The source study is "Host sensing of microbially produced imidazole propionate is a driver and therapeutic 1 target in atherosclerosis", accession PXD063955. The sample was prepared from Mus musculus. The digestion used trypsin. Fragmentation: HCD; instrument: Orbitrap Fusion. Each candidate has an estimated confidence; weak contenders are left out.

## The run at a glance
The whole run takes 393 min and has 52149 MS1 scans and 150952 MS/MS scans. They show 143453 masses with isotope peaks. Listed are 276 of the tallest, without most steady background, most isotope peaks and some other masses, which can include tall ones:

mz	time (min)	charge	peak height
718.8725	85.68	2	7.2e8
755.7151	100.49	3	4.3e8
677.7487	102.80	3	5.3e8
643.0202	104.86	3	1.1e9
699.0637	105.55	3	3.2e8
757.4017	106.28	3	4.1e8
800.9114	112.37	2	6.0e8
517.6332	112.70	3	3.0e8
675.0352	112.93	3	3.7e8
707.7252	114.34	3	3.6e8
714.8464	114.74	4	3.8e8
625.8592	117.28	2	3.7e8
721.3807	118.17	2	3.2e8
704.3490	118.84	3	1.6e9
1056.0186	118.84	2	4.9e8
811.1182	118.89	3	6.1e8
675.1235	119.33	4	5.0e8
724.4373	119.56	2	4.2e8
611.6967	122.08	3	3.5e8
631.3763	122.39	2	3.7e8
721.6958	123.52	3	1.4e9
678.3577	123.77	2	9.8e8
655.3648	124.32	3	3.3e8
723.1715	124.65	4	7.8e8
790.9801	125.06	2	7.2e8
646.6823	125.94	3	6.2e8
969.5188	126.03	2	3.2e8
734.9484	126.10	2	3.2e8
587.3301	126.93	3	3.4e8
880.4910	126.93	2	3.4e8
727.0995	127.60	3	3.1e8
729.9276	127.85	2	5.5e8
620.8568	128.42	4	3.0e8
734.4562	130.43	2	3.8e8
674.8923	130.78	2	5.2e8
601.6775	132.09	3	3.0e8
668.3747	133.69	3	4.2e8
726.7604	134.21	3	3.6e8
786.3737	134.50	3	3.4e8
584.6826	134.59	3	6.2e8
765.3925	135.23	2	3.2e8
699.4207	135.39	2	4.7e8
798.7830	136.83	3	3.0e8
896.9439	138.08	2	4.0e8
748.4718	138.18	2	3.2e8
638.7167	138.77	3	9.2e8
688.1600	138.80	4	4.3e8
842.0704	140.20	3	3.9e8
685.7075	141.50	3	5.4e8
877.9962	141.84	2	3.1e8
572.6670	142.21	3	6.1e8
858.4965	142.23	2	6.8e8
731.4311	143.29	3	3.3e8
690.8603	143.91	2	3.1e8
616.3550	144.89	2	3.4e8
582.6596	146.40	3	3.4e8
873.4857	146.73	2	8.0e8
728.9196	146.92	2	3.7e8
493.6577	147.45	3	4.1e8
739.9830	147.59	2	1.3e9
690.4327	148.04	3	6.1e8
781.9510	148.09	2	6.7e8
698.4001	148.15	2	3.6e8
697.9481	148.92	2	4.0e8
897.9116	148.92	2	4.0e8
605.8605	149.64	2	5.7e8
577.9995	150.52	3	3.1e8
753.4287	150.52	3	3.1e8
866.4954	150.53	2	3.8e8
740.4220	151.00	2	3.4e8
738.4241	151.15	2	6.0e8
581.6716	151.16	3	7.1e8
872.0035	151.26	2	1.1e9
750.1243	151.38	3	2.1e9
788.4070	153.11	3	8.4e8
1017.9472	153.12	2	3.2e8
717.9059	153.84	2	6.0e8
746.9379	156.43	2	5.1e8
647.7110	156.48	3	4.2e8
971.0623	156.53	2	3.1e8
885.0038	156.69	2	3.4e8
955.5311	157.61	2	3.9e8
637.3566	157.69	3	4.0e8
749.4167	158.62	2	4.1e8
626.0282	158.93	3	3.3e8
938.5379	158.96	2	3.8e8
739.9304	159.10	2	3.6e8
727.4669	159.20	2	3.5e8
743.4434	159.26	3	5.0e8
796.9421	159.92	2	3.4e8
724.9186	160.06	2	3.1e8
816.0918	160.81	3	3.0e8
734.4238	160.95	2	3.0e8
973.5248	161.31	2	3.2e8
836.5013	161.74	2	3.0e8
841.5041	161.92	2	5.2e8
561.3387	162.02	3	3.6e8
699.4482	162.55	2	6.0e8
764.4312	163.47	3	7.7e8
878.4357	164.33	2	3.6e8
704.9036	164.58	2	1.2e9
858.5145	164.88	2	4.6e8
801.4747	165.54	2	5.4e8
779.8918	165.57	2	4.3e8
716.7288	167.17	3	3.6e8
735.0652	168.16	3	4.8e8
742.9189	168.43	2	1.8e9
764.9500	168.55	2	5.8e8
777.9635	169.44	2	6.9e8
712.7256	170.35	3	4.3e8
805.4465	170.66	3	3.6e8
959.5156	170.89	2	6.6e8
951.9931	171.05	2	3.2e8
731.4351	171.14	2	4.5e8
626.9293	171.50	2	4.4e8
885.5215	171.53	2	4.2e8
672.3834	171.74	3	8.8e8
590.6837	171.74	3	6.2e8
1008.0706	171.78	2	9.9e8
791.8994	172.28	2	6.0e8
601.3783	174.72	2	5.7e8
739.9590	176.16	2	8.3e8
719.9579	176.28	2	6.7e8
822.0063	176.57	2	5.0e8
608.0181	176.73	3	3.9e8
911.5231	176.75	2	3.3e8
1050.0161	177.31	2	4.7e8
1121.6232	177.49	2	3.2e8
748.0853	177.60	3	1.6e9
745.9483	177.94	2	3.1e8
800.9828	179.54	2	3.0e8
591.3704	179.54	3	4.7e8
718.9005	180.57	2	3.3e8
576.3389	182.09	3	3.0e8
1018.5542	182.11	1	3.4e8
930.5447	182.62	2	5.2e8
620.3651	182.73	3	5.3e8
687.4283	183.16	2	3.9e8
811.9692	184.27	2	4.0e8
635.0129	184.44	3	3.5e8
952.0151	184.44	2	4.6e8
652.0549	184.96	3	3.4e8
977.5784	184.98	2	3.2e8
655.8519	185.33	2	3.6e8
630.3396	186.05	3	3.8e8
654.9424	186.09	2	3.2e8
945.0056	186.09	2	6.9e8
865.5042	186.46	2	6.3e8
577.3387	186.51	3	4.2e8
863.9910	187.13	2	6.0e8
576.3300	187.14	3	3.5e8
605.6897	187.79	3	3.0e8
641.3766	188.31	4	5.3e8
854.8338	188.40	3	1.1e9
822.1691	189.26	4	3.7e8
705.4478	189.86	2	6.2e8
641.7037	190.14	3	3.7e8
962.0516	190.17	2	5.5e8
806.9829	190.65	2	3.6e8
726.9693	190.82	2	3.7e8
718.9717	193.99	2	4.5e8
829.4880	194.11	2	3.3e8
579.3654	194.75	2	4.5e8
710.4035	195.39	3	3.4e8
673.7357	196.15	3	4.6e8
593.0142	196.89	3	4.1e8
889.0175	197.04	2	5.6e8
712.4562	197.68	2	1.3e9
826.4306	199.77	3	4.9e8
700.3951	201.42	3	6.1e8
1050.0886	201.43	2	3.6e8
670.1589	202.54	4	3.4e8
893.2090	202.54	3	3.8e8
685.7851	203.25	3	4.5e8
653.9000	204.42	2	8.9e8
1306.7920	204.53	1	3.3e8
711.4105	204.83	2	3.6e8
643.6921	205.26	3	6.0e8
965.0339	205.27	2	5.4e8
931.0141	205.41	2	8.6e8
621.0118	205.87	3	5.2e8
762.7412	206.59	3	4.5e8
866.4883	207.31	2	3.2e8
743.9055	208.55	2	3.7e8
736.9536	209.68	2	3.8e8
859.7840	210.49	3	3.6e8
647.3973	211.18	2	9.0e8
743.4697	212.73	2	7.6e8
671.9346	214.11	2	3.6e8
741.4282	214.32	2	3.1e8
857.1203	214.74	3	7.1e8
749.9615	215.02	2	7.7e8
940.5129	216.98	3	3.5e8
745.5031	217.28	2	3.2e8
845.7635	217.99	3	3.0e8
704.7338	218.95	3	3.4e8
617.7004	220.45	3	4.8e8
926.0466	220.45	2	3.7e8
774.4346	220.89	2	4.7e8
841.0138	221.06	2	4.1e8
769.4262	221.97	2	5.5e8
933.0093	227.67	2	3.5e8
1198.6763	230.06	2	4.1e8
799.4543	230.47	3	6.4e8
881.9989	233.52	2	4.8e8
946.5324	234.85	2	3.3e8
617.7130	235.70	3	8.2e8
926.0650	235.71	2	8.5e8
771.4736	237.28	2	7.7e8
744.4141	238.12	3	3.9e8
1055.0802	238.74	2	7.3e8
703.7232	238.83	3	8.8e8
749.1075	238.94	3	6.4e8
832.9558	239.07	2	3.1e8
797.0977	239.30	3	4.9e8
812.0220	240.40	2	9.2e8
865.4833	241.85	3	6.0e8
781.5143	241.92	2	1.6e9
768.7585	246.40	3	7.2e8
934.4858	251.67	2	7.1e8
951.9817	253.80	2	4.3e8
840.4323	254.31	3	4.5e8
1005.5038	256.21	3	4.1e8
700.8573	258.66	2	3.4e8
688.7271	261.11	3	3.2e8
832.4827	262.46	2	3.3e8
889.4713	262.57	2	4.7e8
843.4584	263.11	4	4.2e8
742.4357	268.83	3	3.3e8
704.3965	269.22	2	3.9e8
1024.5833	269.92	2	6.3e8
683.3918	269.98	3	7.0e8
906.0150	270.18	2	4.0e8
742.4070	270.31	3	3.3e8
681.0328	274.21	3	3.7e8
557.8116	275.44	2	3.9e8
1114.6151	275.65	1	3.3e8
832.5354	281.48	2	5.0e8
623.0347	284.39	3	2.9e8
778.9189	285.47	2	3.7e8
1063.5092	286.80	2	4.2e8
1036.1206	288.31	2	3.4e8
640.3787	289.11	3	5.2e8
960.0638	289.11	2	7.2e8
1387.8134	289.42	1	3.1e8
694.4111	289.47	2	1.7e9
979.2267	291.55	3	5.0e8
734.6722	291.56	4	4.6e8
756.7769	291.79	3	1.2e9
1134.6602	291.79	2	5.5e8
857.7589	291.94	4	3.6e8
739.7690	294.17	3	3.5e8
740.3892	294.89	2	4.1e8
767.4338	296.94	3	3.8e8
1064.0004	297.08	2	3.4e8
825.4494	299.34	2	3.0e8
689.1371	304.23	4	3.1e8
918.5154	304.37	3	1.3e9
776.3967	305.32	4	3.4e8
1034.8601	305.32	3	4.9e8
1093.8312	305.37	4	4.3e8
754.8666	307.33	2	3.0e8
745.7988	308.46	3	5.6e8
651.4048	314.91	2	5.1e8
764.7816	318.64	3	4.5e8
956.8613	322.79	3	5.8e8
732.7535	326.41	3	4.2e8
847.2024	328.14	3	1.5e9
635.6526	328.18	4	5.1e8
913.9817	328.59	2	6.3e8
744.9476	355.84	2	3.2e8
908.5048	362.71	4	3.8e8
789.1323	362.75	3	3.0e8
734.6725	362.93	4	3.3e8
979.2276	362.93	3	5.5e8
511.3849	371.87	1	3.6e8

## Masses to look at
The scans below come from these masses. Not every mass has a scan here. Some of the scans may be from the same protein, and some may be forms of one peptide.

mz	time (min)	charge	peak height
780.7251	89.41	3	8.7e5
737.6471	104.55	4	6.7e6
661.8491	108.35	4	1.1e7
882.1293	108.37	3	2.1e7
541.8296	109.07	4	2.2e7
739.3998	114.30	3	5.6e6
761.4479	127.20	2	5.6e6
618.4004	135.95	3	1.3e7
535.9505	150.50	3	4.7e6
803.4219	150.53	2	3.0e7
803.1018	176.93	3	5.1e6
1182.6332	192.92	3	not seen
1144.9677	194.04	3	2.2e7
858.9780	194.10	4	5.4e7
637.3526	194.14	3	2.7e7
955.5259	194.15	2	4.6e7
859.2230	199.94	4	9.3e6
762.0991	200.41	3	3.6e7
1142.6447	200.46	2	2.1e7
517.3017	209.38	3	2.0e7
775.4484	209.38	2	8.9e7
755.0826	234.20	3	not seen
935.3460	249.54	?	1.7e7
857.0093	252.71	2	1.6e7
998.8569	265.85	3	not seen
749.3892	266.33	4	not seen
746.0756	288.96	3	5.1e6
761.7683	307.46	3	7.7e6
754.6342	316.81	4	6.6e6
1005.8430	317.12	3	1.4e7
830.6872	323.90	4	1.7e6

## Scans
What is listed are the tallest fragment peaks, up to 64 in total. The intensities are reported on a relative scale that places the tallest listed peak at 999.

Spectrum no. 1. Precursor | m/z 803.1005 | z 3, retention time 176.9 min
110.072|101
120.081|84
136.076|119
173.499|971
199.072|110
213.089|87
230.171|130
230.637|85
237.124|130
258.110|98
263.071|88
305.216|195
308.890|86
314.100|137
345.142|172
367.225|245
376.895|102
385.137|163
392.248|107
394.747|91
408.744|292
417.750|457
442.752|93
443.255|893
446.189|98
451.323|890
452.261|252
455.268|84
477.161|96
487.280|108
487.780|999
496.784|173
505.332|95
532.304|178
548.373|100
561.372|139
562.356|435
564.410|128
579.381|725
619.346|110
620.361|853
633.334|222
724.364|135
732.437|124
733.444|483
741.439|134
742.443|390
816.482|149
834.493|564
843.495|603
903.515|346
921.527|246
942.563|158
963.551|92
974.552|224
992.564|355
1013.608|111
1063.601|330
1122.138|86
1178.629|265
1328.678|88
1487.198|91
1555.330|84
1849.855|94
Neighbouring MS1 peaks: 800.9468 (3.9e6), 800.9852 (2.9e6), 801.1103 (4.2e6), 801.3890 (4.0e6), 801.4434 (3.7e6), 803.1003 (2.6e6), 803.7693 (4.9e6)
Assigned peaks: imm. Y (136.076), int AAD (258.110), cleaved tag (305.216), int SAAD (345.142), b1 (392.248), int IDIT (443.255), y1 (451.323), b2 (505.332), y2-18 (561.372), y2-17 (562.356), y2 (579.381), b3 (620.361), b4 (733.444), y3 (742.443), b5-18 (816.482), b5 (834.493), y4 (843.495), b6-18 (903.515), b6 (921.527), y5 (942.563), b7-18 (974.552), b7 (992.564), y6 (1013.608), b8 (1063.601), b9 (1178.629)
Potential peptides:
* [TMTpro]-SIDITSAADSEAVTYQK[TMTpro]: secure, 99%

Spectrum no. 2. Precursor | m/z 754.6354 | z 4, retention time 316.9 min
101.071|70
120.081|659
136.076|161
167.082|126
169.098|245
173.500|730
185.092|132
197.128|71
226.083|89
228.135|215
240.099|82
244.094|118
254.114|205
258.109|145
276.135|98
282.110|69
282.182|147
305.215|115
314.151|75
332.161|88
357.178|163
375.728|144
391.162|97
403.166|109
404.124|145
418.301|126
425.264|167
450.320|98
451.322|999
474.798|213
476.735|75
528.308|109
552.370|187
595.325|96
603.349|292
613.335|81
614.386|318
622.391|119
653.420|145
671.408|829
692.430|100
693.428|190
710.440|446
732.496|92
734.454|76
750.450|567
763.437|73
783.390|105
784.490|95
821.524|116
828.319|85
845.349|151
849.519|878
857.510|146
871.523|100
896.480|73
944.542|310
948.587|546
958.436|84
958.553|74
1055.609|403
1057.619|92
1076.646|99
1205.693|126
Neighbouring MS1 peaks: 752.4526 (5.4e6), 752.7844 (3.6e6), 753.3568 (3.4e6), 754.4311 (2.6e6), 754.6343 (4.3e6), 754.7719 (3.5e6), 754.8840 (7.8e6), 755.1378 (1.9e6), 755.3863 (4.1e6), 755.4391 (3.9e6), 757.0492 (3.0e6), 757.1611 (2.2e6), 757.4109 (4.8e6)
Assigned peaks: imm. Q (101.071), imm. F (120.081), imm. Y (136.076), b2-18 (226.083), int EAG-18 (240.099), b2 (244.094), int EAG (258.109), int PAL (282.182), cleaved tag (305.215), int PSF-18 (314.151), int PSF (332.161), int FQD (391.162), int EC[Carbamidomethyl]L (403.166), b3 (404.124), y1 (451.322), y7^2 (528.308), int PSFPAL (613.335), y2 (614.386), y3 (671.408), y4 (784.490), b8-17 (828.319), b8 (845.349), y5 (871.523), b9 (958.436), y6 (958.553), y7 (1055.609)
Potential peptides:
* NEC[Carbamidomethyl]LEAGALFQDPSFPALPSSLGYK[TMTpro]: probable, 90%

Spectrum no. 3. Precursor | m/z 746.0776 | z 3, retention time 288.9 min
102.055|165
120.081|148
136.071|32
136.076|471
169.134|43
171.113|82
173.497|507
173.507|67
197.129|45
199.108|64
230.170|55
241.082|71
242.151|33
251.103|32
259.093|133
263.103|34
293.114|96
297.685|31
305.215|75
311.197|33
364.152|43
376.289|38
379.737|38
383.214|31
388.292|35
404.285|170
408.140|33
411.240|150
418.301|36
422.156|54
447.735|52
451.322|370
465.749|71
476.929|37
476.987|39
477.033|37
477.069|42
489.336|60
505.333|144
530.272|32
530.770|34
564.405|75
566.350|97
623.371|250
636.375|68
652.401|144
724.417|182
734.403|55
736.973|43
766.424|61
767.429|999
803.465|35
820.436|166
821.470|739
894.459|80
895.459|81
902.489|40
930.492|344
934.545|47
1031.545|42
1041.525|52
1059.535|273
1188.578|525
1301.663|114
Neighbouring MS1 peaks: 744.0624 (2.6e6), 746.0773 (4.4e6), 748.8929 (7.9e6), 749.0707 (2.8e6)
Assigned peaks: none
Potential peptides: unknown
Several fragments fit a peptide of similar m/z: [TMTpro]-VTFDYEELLPTGDK[TMTpro] (3+), giving y1 (451.322), b2 (505.333), y2 (566.350), y3 (623.371), b3 (652.401), y4 (724.417), b4 (767.429), y5 (821.470), b5 (930.492), b6 (1059.535), b7 (1188.578), b8 (1301.663)

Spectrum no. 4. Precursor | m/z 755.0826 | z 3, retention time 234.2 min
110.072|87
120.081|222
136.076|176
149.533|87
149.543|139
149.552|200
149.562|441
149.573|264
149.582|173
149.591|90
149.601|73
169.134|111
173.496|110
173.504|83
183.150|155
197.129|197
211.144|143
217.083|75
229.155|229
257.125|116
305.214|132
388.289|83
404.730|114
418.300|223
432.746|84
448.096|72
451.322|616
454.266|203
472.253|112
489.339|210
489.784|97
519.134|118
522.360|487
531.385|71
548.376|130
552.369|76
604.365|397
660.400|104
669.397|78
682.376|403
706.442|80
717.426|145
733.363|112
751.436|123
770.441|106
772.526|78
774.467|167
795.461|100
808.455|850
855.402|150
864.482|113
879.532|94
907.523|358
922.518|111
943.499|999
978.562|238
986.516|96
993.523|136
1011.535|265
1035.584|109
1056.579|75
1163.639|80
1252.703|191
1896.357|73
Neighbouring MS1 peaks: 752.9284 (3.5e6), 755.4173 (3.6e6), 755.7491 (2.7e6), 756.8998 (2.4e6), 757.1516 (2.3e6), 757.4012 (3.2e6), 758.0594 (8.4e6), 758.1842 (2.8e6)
Assigned peaks: imm. F (120.081), cleaved tag (305.214), y8^2 (472.253), b3 (682.376), y6 (733.363), b4 (795.461), b5-18 (864.482), y8 (943.499), b6-18 (993.523), b6 (1011.535), y9 (1056.579), y11 (1252.703)
Potential peptides:
* [TMTpro]-TFEISEPVIPLSQSQQR: probable, 90%
Probably mixed in: [TMTpro]-LADFGVAGQLTDTM[Oxidation]AK[TMTpro] (3+), giving y1 (451.322), b2 (489.339), y2 (522.360), b3 (604.365), y3 (669.397), b4 (751.436), y4 (770.441), b5 (808.455), b6 (907.523), b7 (978.562), y6 (986.516), b8 (1035.584), b9 (1163.639)

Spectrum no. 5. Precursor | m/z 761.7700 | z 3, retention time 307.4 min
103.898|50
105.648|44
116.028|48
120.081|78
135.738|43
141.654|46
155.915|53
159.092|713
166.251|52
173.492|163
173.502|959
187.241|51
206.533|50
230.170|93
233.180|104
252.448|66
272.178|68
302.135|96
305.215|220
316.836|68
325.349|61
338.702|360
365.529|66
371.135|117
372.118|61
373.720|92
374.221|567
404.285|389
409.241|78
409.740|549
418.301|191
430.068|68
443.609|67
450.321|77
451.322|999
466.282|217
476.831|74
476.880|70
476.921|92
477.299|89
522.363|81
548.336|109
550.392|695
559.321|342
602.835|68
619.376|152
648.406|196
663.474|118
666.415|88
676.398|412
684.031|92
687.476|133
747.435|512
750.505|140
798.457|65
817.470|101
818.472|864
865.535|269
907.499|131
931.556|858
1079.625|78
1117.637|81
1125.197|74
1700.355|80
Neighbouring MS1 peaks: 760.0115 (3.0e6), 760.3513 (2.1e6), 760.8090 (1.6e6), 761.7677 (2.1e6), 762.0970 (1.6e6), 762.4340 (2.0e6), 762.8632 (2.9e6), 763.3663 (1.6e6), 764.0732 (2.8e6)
Assigned peaks: imm. W (159.092), int SDV (302.135), cleaved tag (305.215), y1 (451.322), b2 (477.299), b3 (548.336), y2 (550.392), b4 (619.376), a5 (648.406), y3 (663.474), b5 (676.398), b6 (747.435), y4 (750.505), b7 (818.472), y5 (865.535), b8 (931.556), y7 (1079.625), b9 (1117.637)
Potential peptides:
* [TMTpro]-ATAAGAALWSDVDSLVK[TMTpro]: probable, 90%

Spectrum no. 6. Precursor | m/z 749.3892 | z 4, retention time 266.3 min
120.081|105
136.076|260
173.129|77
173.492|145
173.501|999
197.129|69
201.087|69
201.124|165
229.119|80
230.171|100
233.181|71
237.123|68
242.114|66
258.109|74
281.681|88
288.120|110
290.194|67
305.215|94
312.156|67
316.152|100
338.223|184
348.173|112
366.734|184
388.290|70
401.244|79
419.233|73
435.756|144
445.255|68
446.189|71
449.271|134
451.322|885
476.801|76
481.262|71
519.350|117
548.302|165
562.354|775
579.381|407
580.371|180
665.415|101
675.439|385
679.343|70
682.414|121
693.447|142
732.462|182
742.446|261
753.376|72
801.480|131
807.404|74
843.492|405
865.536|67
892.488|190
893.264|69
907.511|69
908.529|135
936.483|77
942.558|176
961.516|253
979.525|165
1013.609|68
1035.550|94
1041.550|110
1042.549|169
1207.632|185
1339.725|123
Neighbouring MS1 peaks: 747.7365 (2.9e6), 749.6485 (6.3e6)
Compared with scan 1, this peptide measures about 587.25 Da heavier. Recurring here: scan 1's y1, y2, y3, y4, y5 and y6. Shifted by that mass: scan 1's b3 to 1207.632 (b9 here).
Assigned peaks: imm. Y (136.076), int SL-28 (173.129), int EA (201.087), int SL (201.124), int ID (229.119), int AAD (258.109), y2-17^2 (281.681), int SEA (288.120), y2^2 (290.194), cleaved tag (305.215), int SID (316.152), b2 (449.271), y1 (451.322), b3 (562.354), y2 (579.381), b4 (675.439), b5 (732.462), y3 (742.446), y4 (843.492), b6 (892.488), y5 (942.558), b7-18 (961.516), b7 (979.525), y6 (1013.609), b9 (1207.632)
Potential peptides:
* [TMTpro]-GSLLGC[Carbamidomethyl]SIDITSAADSEAVTYQK[TMTpro]: probable, 90%

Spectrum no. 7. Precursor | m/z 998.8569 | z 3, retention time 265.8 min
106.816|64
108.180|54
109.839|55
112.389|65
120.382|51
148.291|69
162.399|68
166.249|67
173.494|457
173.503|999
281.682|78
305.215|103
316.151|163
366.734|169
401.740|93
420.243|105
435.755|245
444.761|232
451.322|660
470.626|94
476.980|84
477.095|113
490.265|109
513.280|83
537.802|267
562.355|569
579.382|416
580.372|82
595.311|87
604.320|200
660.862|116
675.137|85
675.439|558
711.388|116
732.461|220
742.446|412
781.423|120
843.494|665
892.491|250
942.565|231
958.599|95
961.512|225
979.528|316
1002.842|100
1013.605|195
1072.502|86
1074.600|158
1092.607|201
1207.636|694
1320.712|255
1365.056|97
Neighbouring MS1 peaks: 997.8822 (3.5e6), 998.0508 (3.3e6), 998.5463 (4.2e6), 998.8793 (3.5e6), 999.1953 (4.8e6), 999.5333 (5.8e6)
Same neutral mass as scan 6, in a different charge state and at about the same time. The peaks in common include that scan's b7, b9, y1, y2, y3, y4, y5 and y6.
Assigned peaks: y2-17^2 (281.682), cleaved tag (305.215), int SID (316.151), y1 (451.322), b3 (562.355), y2 (579.382), b4 (675.439), b5 (732.461), y3 (742.446), y4 (843.494), b6 (892.491), y5 (942.565), b7-18 (961.512), b7 (979.528), y6 (1013.605), b8-18 (1074.600), b8 (1092.607), b9 (1207.636), b10 (1320.712)
Potential peptides:
* [TMTpro]-GSLLGC[Carbamidomethyl]SIDITSAADSEAVTYQK[TMTpro]: secure, 99%

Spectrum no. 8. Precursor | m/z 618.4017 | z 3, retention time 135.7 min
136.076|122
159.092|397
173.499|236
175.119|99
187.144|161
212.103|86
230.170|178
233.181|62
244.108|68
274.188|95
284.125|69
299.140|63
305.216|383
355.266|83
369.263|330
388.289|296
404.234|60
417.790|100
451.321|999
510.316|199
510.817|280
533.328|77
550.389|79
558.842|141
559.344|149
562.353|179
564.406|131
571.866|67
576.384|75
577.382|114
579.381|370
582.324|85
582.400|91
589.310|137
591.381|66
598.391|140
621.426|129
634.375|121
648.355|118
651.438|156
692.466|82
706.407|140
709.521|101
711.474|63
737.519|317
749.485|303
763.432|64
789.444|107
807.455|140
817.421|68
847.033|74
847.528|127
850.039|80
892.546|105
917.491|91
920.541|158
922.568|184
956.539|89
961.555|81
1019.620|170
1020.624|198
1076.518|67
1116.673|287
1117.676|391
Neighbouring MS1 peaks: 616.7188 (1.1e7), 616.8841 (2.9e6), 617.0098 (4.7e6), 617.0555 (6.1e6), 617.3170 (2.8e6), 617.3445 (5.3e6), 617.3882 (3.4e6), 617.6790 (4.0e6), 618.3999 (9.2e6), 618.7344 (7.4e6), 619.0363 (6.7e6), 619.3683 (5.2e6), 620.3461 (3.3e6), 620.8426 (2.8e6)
Assigned peaks: cleaved tag (305.216), b1^2 (369.263), b2^2 (417.790), y1 (451.321), y6^2 (510.316), y7^2 (558.842), y7^2 isotope (559.344), b5^2 (571.866), y2 (598.391), a1 (709.521), y3 (711.474), b1 (737.519), y5 (922.568), y6 (1019.620), y6 isotope (1020.624), y7 (1116.673), y7 isotope (1117.676)
Potential peptides:
* [TMTpro]-K[TMTpro]PPPNLFK[TMTpro]: secure, 99%

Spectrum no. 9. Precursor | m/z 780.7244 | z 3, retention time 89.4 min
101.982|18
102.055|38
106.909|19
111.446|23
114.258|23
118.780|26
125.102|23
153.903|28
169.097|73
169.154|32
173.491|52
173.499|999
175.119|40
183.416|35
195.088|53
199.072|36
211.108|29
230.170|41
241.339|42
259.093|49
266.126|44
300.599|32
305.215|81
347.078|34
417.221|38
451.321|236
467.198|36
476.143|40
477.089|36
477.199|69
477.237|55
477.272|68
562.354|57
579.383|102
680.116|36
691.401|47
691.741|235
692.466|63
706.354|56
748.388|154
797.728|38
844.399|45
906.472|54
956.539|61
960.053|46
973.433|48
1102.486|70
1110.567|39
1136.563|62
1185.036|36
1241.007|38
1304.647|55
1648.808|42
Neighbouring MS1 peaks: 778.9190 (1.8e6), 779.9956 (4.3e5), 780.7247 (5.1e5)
Assigned peaks: imm. E (102.055), b2 (195.088), b3 (266.126), cleaved tag (305.215), y1 (451.321), y2-17 (562.354), y2 (579.383), y3 (692.466), b9 (844.399), b10 (973.433), b11 (1102.486)
Potential peptides:
* GHAYSVTGAEEVESSGSLQK[TMTpro]: probable, 90%

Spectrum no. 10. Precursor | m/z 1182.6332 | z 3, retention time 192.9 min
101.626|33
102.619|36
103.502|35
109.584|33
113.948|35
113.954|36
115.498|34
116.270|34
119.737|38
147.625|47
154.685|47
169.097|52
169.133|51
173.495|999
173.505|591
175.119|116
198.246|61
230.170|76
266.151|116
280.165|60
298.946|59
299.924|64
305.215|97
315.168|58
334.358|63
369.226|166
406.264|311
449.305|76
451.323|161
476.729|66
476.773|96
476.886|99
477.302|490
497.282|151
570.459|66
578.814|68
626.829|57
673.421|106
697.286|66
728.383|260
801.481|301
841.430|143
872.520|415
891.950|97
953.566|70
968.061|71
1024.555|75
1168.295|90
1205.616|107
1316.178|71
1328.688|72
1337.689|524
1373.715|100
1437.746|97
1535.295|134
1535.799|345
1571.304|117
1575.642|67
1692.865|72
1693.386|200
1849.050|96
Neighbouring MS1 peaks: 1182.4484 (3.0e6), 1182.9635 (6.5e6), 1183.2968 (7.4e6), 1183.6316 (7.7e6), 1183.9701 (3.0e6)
Assigned peaks: int AP (169.097), y1 (175.119), int APP (266.151), cleaved tag (305.215), b1 (406.264), a2 (449.305), b2 (477.302), y5 (497.282), y11^2 (578.814), b4 (673.421), y14^2 (728.383), b5 (801.481), y16^2 (841.430), b6 (872.520), y17^2 (891.950), y26-18^2 (1328.688), y26^2 (1337.689), y14-18 (1437.746), y30^2 (1535.295), y30^2 isotope (1535.799)
Potential peptides:
* [TMTpro]-TAPVQAPPAPVTVTETPEPAMPSGVYRPPGAR: probable, 90%

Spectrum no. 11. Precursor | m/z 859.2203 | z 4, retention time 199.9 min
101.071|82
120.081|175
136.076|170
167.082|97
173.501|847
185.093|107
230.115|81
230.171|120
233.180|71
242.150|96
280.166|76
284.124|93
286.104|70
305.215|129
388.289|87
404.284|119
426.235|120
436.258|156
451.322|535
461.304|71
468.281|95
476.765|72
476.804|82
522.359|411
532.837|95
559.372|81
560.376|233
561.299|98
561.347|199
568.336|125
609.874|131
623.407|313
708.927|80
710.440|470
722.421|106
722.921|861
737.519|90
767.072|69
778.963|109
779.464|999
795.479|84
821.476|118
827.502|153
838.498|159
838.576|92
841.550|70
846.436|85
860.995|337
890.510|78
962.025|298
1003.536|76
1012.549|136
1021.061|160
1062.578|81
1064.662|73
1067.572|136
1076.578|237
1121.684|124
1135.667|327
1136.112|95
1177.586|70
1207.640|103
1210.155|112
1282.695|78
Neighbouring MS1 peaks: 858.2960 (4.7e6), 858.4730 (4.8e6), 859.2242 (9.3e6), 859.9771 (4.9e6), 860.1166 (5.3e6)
Assigned peaks: imm. Q (101.071), imm. F (120.081), imm. Y (136.076), int PS-18 (167.082), int PS (185.093), int TQ (230.115), int LQ (242.150), int PQ[Deamidated]G (284.124), cleaved tag (305.215), int PSLQ (426.235), y1 (451.322), y2 (522.359), b4^2 (532.837), b5^2 (561.347), y8^2 (568.336), b6^2 (609.874), y3 (623.407), y4 (710.440), b8^2 (722.921), b1 (737.519), b9^2 (779.464), y5-17 (821.476), y5 (838.498), b2 (838.576), b10^2 (860.995), b12^2 (962.025), b13-18^2 (1003.536), b13^2 (1012.549), b4 (1064.662), b14-18^2 (1067.572), b14^2 (1076.578), b5 (1121.684), y8 (1135.667)
Potential peptides:
* [TMTpro]-K[TMTpro]TPQ[Deamidated]GPPEIYSDTQFPSLQSTAK[TMTpro]: probable, 95%

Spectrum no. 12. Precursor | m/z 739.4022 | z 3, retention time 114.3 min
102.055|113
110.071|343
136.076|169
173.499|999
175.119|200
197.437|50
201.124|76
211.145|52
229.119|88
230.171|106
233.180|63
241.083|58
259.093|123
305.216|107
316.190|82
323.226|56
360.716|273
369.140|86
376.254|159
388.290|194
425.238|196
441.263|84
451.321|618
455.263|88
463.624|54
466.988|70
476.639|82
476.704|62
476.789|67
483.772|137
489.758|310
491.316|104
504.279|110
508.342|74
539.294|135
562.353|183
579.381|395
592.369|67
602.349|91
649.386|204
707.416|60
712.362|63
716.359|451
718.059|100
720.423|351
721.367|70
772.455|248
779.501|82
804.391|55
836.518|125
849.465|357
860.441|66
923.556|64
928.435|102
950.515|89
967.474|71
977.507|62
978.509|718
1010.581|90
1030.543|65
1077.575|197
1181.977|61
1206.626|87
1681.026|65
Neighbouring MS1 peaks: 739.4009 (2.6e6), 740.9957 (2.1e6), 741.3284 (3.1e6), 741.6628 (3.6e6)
Against scan 9, this peptide measures about 123.97 Da lighter. The peaks in common include scan 9's y1 and y2. Moved by the same mass: that scan's b9 to 720.423 (b5 here), b10 to 849.465 (b6 here), b11 to 978.509 (b7 here).
Assigned peaks: imm. E (102.055), cleaved tag (305.216), y1 (451.321), b2 (491.316), y2-17 (562.353), y2 (579.381), b3 (592.369), b4 (649.386), b5 (720.423), y4 (779.501), y5 (836.518), b6 (849.465), y6 (923.556), a7 (950.515), b7 (978.509), y7 (1010.581), b8 (1077.575), b9 (1206.626)
Potential peptides:
* [TMTpro]-SVTGAEEVESSGSLQK[TMTpro]: secure, 99%

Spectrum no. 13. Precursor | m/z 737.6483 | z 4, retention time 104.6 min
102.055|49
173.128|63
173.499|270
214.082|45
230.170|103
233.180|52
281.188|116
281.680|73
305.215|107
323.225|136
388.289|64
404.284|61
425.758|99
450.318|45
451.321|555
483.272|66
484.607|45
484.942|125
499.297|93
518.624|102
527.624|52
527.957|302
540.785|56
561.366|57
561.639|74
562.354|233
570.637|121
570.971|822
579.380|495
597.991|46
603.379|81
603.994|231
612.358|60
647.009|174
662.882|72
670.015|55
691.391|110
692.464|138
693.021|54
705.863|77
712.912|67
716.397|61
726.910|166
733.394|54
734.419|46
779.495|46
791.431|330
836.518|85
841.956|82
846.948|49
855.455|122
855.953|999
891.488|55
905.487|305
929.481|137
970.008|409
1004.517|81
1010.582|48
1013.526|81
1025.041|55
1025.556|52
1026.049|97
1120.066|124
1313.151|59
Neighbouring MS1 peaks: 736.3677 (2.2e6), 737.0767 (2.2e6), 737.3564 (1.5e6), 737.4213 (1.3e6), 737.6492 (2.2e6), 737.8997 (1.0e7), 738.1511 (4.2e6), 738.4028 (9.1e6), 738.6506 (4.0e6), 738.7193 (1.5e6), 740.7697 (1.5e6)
Assigned peaks: imm. E (102.055), cleaved tag (305.215), b1 (404.284), y4^2 (425.758), y5^2 (483.272), y6^2 (540.785), b3 (603.379), prec-17^4 (733.394), b4 (734.419)
Potential peptides:
* [TMTpro]-VQAMQISEK[TMTpro]EDDDNEK[TMTpro]R: probable, 90%

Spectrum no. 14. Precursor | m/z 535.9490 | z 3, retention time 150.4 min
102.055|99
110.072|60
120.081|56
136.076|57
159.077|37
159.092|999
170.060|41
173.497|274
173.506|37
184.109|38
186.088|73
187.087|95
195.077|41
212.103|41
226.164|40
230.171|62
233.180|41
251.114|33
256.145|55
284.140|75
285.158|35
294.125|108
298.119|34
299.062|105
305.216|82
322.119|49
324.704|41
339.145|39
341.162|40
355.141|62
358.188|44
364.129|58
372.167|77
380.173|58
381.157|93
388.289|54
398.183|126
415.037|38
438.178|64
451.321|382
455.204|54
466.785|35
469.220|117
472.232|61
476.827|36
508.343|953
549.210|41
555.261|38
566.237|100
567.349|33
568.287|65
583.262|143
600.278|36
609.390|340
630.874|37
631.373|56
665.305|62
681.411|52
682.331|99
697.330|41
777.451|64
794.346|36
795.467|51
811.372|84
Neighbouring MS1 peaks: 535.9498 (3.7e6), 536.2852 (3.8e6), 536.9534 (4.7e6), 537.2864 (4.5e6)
Assigned peaks: imm. E (102.055), int TG (159.077), imm. W (159.092), a2 (184.109), int GQ (186.088), b2-17 (195.077), b2 (212.103), y1^2 (226.164), int PW-28 (256.145), int PW (284.140), int GQV (285.158), cleaved tag (305.216), int PWG (341.162), int WGQ (372.167), b3-18 (380.173), b3-17 (381.157), b3 (398.183), b4-17 (438.178), y1 (451.321), b4 (455.204), int PWGQ (469.220), y2 (508.343), b5-17 (566.237), int PWGQV (568.287), b5 (583.262), y3 (609.390), b6-17 (665.305), b6 (682.331), int PWGQVE (697.330), y4-18 (777.451), b7-17 (794.346), y4 (795.467), b7 (811.372)
Potential peptides:
* NPWGQVEWTGK[TMTpro]: secure, 99%

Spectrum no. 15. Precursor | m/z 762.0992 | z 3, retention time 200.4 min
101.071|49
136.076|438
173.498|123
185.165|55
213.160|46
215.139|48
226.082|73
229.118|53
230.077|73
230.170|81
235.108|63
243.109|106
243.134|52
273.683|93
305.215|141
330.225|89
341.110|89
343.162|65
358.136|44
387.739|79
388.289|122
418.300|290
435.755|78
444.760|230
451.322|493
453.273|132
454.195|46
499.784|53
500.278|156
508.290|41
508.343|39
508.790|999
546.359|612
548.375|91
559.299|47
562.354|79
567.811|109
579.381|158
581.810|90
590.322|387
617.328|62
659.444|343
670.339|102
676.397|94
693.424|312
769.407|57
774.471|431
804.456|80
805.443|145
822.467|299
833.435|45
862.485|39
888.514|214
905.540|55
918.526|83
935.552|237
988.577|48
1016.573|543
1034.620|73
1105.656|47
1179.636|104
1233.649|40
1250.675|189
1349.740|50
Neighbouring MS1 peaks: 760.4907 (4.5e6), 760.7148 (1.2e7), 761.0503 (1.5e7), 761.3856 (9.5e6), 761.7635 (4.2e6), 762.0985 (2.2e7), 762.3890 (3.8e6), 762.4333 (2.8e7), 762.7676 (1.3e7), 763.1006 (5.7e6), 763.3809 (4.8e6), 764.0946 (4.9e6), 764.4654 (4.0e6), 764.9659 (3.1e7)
Assigned peaks: imm. Q (101.071), imm. Y (136.076), int VL-28 (185.165), int VL (213.160), int LE-28 (215.139), int LD (229.118), int DN (230.077), int YA (235.108), int NQ (243.109), int LE (243.134), cleaved tag (305.215), int LDN (343.162), int DNQ (358.136), b1 (418.300), y1 (451.322), b2 (546.359), y2-17 (562.354), y2 (579.381), b3 (659.444), y3-17 (676.397), y3 (693.424), b4 (774.471), y4-18 (804.456), y4-17 (805.443), y4 (822.467), b5 (888.514), y5-17 (918.526), y5 (935.552), a6 (988.577), b6 (1016.573), y6 (1034.620), y7 (1105.656), b7 (1179.636), b8-17 (1233.649), b8 (1250.675), b9 (1349.740)
Potential peptides:
* [TMTpro]-LQLDNQYAVLENQK[TMTpro]: secure, 99%

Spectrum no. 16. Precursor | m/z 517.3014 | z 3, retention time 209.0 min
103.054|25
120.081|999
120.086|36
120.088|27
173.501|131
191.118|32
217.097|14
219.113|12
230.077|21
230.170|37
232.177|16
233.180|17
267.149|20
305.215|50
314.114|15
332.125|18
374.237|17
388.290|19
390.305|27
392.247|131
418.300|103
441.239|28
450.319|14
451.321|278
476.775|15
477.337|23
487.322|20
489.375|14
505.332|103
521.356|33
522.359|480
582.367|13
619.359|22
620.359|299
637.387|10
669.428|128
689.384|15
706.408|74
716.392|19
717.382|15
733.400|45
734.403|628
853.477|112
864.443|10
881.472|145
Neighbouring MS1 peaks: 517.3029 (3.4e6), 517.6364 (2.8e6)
Assigned peaks: imm. F (120.081), int FA-28 (191.118), int FA (219.113), int DN (230.077), cleaved tag (305.215), b1 (392.247), y1 (451.321), a2 (477.337), b2-18 (487.322), b2 (505.332), y2 (522.359), b3 (620.359), y3 (669.428), a4 (706.408), b4-18 (716.392), b4-17 (717.382), b4 (734.403), a5 (853.477), b5-17 (864.443), b5 (881.472)
Potential peptides:
* [TMTpro]-SLDNFFAK[TMTpro]: secure, 99%

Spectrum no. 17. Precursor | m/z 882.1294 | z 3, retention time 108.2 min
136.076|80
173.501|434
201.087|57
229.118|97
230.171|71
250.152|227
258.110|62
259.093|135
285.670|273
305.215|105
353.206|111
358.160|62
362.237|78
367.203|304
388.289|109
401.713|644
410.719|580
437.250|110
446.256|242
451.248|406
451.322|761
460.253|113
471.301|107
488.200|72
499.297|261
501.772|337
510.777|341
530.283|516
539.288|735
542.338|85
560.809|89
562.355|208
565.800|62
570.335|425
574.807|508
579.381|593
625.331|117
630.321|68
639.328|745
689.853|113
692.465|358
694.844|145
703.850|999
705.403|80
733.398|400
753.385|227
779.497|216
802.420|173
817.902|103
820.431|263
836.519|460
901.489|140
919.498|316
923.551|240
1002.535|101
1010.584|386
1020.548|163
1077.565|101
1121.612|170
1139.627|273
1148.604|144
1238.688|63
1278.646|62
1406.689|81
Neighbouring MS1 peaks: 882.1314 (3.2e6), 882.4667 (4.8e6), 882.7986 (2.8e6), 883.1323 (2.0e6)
Compared with scan 9, this peptide measures about 304.22 Da heavier. Recurring here: scan 9's y1, y2 and y3. Shifted by that mass: scan 9's b2 to 499.297, b3 to 570.335, b9 to 1148.604, b11 to 1406.689.
Assigned peaks: imm. Y (136.076), int AE (201.087), int EV (229.118), b2^2 (250.152), int GAE (258.110), int EE (259.093), b3^2 (285.670), cleaved tag (305.215), int EEV (358.160), b1 (362.237), b4^2 (367.203), b5-18^2 (401.713), b5^2 (410.719), b6-18^2 (451.248), y1 (451.322), b6^2 (460.253), a2 (471.301), b2 (499.297), b7-18^2 (501.772), b7^2 (510.777), b8-18^2 (530.283), b8^2 (539.288), a3 (542.338), y2-17 (562.355), b9-18^2 (565.800), b3 (570.335), b9^2 (574.807), y2 (579.381), b10-18^2 (630.321), b10^2 (639.328), y3 (692.465), b11-18^2 (694.844), b11^2 (703.850), a4 (705.403), b4 (733.398), b12^2 (753.385), y4 (779.497), b5-18 (802.420), b13^2 (817.902), b5 (820.431), y5 (836.519), b6-18 (901.489), b6 (919.498), y6 (923.551), b7-18 (1002.535), y7 (1010.584), b7 (1020.548), b8 (1077.565), y8-18 (1121.612), y8 (1139.627), b9 (1148.604), y9 (1238.688), b11 (1406.689)
Potential peptides:
* [TMTpro]-GHAYSVTGAEEVESSGSLQK[TMTpro]: secure, 99%

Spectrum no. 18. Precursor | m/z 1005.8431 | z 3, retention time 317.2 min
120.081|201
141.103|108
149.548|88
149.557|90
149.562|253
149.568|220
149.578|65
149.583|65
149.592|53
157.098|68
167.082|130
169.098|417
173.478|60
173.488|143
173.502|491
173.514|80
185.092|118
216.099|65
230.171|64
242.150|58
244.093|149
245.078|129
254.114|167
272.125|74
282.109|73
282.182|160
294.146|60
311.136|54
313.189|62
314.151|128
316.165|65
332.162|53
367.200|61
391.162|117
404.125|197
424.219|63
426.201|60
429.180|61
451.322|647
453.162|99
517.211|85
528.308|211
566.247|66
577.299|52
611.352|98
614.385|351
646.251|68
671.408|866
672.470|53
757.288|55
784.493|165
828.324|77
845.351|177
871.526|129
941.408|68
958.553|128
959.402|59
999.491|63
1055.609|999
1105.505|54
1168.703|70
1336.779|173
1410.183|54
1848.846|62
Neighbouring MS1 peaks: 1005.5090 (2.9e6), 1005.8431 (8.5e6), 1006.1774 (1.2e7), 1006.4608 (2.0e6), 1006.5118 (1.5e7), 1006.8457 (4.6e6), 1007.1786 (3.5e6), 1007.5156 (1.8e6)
The same neutral mass as scan 2, in a different charge state and at about the same time. Recurring here: scan 2's y1, y2, y3, y4, y5, y6, y7 and y7^2.
Assigned peaks: imm. F (120.081), int PA-28 (141.103), int PS-28 (157.098), int PS-18 (167.082), int PA (169.098), int PS (185.092), a2 (216.099), int GAL (242.150), b2 (244.093), int PSS-18 (254.114), int PSS (272.125), int PAL (282.182), int AGAL (313.189), int PSF-18 (314.151), int FPA (316.165), int PSF (332.162), int FQD (391.162), b3 (404.125), y1 (451.322), b4 (517.211), y7^2 (528.308), y2 (614.385), b5 (646.251), y3 (671.408), b7-17 (757.288), y4 (784.493), b8-17 (828.324), b8 (845.351), y5 (871.526), b9-17 (941.408), y6 (958.553), y7 (1055.609), b10 (1105.505), y8 (1168.703), y10 (1336.779)
Potential peptides:
* NEC[Carbamidomethyl]LEAGALFQDPSFPALPSSLGYK[TMTpro]: secure, 99%

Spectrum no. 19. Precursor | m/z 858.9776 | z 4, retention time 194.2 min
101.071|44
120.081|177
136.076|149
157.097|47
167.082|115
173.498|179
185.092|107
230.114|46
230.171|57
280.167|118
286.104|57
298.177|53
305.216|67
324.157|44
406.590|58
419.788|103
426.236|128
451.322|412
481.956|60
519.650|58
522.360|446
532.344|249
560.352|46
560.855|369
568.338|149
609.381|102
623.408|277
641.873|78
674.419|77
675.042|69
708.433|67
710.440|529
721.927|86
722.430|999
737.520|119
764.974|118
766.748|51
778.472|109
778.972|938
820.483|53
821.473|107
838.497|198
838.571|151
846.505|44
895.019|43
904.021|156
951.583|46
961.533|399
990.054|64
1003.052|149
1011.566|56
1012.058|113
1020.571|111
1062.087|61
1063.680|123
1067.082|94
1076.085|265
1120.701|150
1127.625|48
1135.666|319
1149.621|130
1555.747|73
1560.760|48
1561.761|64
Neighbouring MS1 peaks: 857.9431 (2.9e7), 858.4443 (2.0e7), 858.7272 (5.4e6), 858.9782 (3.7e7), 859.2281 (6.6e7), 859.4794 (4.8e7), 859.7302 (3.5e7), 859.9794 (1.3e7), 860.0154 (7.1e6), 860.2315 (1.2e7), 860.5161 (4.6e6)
Compared with scan 11, this peptide measures about 0.97 Da lighter. Shared peaks include scan 11's b2, y1, y2, y3, y4, y5, y8 and y8^2. Moved by the same mass, divided by the ion's charge: scan 11's b4 to 1063.680, b4^2 to 532.344, b5 to 1120.701, b5^2 to 560.855, b6^2 to 609.381.
Assigned peaks: imm. Q (101.071), imm. F (120.081), imm. Y (136.076), int PS-28 (157.097), int PS-18 (167.082), int PS (185.092), int TQ (230.114), int PSL-18 (280.167), int PSL (298.177), cleaved tag (305.216), int PPE (324.157), b2^2 (419.788), int PSLQ (426.236), y1 (451.322), y2 (522.360), b4^2 (532.344), b5^2 (560.855), y8^2 (568.338), b6^2 (609.381), y3 (623.408), y9^2 (641.873), y4 (710.440), b8^2 (722.430), b1 (737.520), b9^2 (778.972), y5-18 (820.483), y5-17 (821.473), y5 (838.497), b2 (838.571), b11-18^2 (895.019), b11^2 (904.021), y6 (951.583), b12^2 (961.533), b13-18^2 (1003.052), b13^2 (1012.058), b4 (1063.680), b14-18^2 (1067.082), b14^2 (1076.085), b5 (1120.701), y8 (1135.666), b15^2 (1149.621)
Potential peptides:
* [TMTpro]-K[TMTpro]TPQGPPEIYSDTQFPSLQSTAK[TMTpro]: secure, 99%

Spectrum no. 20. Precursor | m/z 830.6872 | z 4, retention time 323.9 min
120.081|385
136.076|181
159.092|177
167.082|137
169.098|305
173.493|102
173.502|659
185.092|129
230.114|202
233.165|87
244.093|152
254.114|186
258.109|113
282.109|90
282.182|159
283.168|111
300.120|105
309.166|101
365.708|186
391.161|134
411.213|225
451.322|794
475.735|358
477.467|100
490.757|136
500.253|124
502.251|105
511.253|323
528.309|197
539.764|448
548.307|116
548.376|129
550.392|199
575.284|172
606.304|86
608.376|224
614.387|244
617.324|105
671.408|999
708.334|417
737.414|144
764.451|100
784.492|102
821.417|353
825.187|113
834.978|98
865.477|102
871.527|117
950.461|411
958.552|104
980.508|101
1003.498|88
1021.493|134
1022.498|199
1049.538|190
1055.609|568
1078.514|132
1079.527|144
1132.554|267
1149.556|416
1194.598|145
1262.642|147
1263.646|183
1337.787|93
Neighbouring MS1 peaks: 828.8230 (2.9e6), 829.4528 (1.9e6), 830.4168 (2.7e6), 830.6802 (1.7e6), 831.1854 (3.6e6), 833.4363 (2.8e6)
Compared with scan 2, this peptide measures about 304.21 Da heavier. The peaks in common include that scan's y1, y2, y3, y4, y5, y6, y7 and y7^2. Moved by the same mass: that scan's b2 to 548.307, b3 to 708.334, b8 to 1149.556, b9 to 1262.642.
Assigned peaks: imm. F (120.081), imm. Y (136.076), int PS-18 (167.082), int PA (169.098), int PS (185.092), int QD (244.093), int EAG (258.109), int DPS-18 (282.109), int PAL (282.182), int DPS (300.120), int FQD (391.161), y1 (451.322), int PSFPA (500.253), y7^2 (528.309), b2 (548.307), y2 (614.387), y3 (671.408), b3 (708.334), y4 (784.492), b4 (821.417), y5 (871.527), b5 (950.461), y6 (958.552), b6 (1021.493), y7 (1055.609), b7 (1078.514), b8 (1149.556), b9 (1262.642), b9 isotope (1263.646)
Potential peptides:
* [TMTpro]-NEC[Carbamidomethyl]LEAGALFQDPSFPALPSSLGYK[TMTpro]: secure, 99%

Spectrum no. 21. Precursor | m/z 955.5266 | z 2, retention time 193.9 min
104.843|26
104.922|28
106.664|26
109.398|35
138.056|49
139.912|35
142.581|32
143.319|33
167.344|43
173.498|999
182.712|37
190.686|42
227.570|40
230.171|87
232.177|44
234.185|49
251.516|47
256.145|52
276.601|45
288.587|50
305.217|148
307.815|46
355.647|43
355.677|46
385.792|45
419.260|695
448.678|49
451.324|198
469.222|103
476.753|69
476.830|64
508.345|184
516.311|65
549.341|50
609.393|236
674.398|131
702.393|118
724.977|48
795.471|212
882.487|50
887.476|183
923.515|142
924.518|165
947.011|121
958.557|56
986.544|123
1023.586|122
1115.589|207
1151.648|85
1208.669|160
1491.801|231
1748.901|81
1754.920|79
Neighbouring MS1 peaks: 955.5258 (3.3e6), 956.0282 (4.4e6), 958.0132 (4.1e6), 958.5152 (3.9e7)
Compared with scan 14, the neutral mass is about 304.21 Da heavier. Recurring here: scan 14's y1, y2, y3 and y4. Moved by the same mass: that scan's b2 to 516.311, b3 to 702.393, b5 to 887.476, b6 to 986.544, b7 to 1115.589.
Assigned peaks: cleaved tag (305.217), b1 (419.260), y1 (451.324), int PWGQ (469.222), y2 (508.345), b2 (516.311), y3 (609.393), a3 (674.398), b3 (702.393), y4 (795.471), b5 (887.476), y5 (924.518), prec-17^2 (947.011), b6 (986.544), y6 (1023.586), b7 (1115.589), y7 (1151.648), y8 (1208.669), y10 (1491.801)
Potential peptides:
* [TMTpro]-NPWGQVEWTGK[TMTpro]: secure, 99%

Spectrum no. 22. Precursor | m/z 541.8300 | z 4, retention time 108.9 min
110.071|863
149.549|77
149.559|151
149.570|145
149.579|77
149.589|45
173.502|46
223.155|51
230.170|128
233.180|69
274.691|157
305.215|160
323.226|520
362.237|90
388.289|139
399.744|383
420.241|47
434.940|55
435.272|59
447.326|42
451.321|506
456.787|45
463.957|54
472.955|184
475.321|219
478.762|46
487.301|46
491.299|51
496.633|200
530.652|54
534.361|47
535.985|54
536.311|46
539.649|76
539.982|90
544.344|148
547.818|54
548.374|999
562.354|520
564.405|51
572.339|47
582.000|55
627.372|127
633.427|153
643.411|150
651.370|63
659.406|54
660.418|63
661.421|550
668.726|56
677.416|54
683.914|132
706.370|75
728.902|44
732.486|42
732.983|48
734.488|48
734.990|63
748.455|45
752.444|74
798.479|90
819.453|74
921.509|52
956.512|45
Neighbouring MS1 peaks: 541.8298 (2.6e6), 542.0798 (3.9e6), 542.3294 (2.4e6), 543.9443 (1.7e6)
Assigned peaks: imm. H (110.071), cleaved tag (305.215), b1 (362.237), b5^2 (399.744), a2 (447.326), y1 (451.321), b2 (475.321), y2-17 (562.354), a4 (633.427), b4-18 (643.411), b4 (661.421), b5 (798.479)
Potential peptides:
* [TMTpro]-GLVSHLFPHRHQK[TMTpro]: uncertain, 55%
* none of these: uncertain, 45%

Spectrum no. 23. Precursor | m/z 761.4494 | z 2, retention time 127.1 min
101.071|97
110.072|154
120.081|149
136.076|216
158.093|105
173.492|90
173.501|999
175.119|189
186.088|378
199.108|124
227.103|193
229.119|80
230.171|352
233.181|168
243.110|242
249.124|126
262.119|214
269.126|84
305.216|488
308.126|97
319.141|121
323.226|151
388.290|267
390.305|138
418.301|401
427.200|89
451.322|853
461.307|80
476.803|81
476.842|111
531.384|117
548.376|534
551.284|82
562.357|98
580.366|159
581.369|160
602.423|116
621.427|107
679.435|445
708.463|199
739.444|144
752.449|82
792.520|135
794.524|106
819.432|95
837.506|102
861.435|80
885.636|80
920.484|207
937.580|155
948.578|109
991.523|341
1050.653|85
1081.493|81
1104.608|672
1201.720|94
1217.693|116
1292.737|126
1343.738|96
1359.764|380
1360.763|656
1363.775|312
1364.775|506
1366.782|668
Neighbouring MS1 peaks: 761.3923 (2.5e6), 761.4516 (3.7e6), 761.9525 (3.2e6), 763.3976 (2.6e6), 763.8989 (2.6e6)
Assigned peaks: imm. Q (101.071), y1-17 (158.093), y1 (175.119), cleaved tag (305.216), a1 (390.305), b1 (418.301), b2 (531.384), b3 (602.423), prec-18^2 (752.449), y8 (819.432), y9 (920.484), b7 (948.578), y10 (991.523), y11 (1104.608), b10-18 (1201.720)
Potential peptides:
* [TMTpro]-ILATTGSISAQR: secure, 99%

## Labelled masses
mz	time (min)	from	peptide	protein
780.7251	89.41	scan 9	GHAYSVTGAEEVESSGSLQK[TMTpro]	Capn2
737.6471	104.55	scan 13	[TMTpro]-VQAMQISEK[TMTpro]EDDDNEK[TMTpro]R	Cdv3
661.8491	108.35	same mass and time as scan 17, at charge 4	[TMTpro]-GHAYSVTGAEEVESSGSLQK[TMTpro]	Capn2
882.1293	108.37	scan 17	[TMTpro]-GHAYSVTGAEEVESSGSLQK[TMTpro]	Capn2
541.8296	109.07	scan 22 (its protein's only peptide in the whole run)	[TMTpro]-GLVSHLFPHRHQK[TMTpro] (uncertain)	Nme4, if the peptide is right (rests on one peptide)
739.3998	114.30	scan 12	[TMTpro]-SVTGAEEVESSGSLQK[TMTpro]	Capn2
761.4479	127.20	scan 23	[TMTpro]-ILATTGSISAQR	Apol9b
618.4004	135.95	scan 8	[TMTpro]-K[TMTpro]PPPNLFK[TMTpro]	Capn2
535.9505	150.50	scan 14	NPWGQVEWTGK[TMTpro]	Capn2
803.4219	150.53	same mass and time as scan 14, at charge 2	NPWGQVEWTGK[TMTpro]	Capn2
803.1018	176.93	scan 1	[TMTpro]-SIDITSAADSEAVTYQK[TMTpro]	Capn2
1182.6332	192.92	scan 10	[TMTpro]-TAPVQAPPAPVTVTETPEPAMPSGVYRPPGAR	Cdv3
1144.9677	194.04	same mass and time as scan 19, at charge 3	[TMTpro]-K[TMTpro]TPQGPPEIYSDTQFPSLQSTAK[TMTpro]	Cdv3
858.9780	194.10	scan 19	[TMTpro]-K[TMTpro]TPQGPPEIYSDTQFPSLQSTAK[TMTpro]	Cdv3
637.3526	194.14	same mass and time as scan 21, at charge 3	[TMTpro]-NPWGQVEWTGK[TMTpro]	Capn2
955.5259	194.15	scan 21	[TMTpro]-NPWGQVEWTGK[TMTpro]	Capn2
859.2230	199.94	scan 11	[TMTpro]-K[TMTpro]TPQ[Deamidated]GPPEIYSDTQFPSLQSTAK[TMTpro]	Cdv3
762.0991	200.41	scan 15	[TMTpro]-LQLDNQYAVLENQK[TMTpro]	Cdv3
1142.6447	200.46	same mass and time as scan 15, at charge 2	[TMTpro]-LQLDNQYAVLENQK[TMTpro]	Cdv3
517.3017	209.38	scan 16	[TMTpro]-SLDNFFAK[TMTpro]	Cdv3
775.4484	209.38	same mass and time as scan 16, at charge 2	[TMTpro]-SLDNFFAK[TMTpro]	Cdv3
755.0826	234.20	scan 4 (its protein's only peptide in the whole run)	[TMTpro]-TFEISEPVIPLSQSQQR	Nsmce4a (rests on one peptide)
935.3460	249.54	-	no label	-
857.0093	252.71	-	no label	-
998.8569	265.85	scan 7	[TMTpro]-GSLLGC[Carbamidomethyl]SIDITSAADSEAVTYQK[TMTpro]	Capn2
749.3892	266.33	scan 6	[TMTpro]-GSLLGC[Carbamidomethyl]SIDITSAADSEAVTYQK[TMTpro]	Capn2
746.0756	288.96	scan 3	no label	-
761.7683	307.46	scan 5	[TMTpro]-ATAAGAALWSDVDSLVK[TMTpro]	-
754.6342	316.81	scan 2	NEC[Carbamidomethyl]LEAGALFQDPSFPALPSSLGYK[TMTpro]	Capn2
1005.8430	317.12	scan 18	NEC[Carbamidomethyl]LEAGALFQDPSFPALPSSLGYK[TMTpro]	Capn2
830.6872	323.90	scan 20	[TMTpro]-NEC[Carbamidomethyl]LEAGALFQDPSFPALPSSLGYK[TMTpro]	Capn2

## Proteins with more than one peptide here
- Scans 1, 2, 6, 7, 8, 9, 12, 14, 17, 18, 20 and 21: 7 peptides of Calpain-2 catalytic subunit (Capn2, O08529). These scans cover residues 37-61, 219-226, 235-257, 261-280 and 286-296 of its 700 residues.
- Scans 10, 11, 13, 15, 16 and 19: 5 peptides of Protein CDV3 (Cdv3, Q4VAA2). These scans cover residues 8-15, 125-141, 167-198, 204-226 and 261-274 of its 281 residues.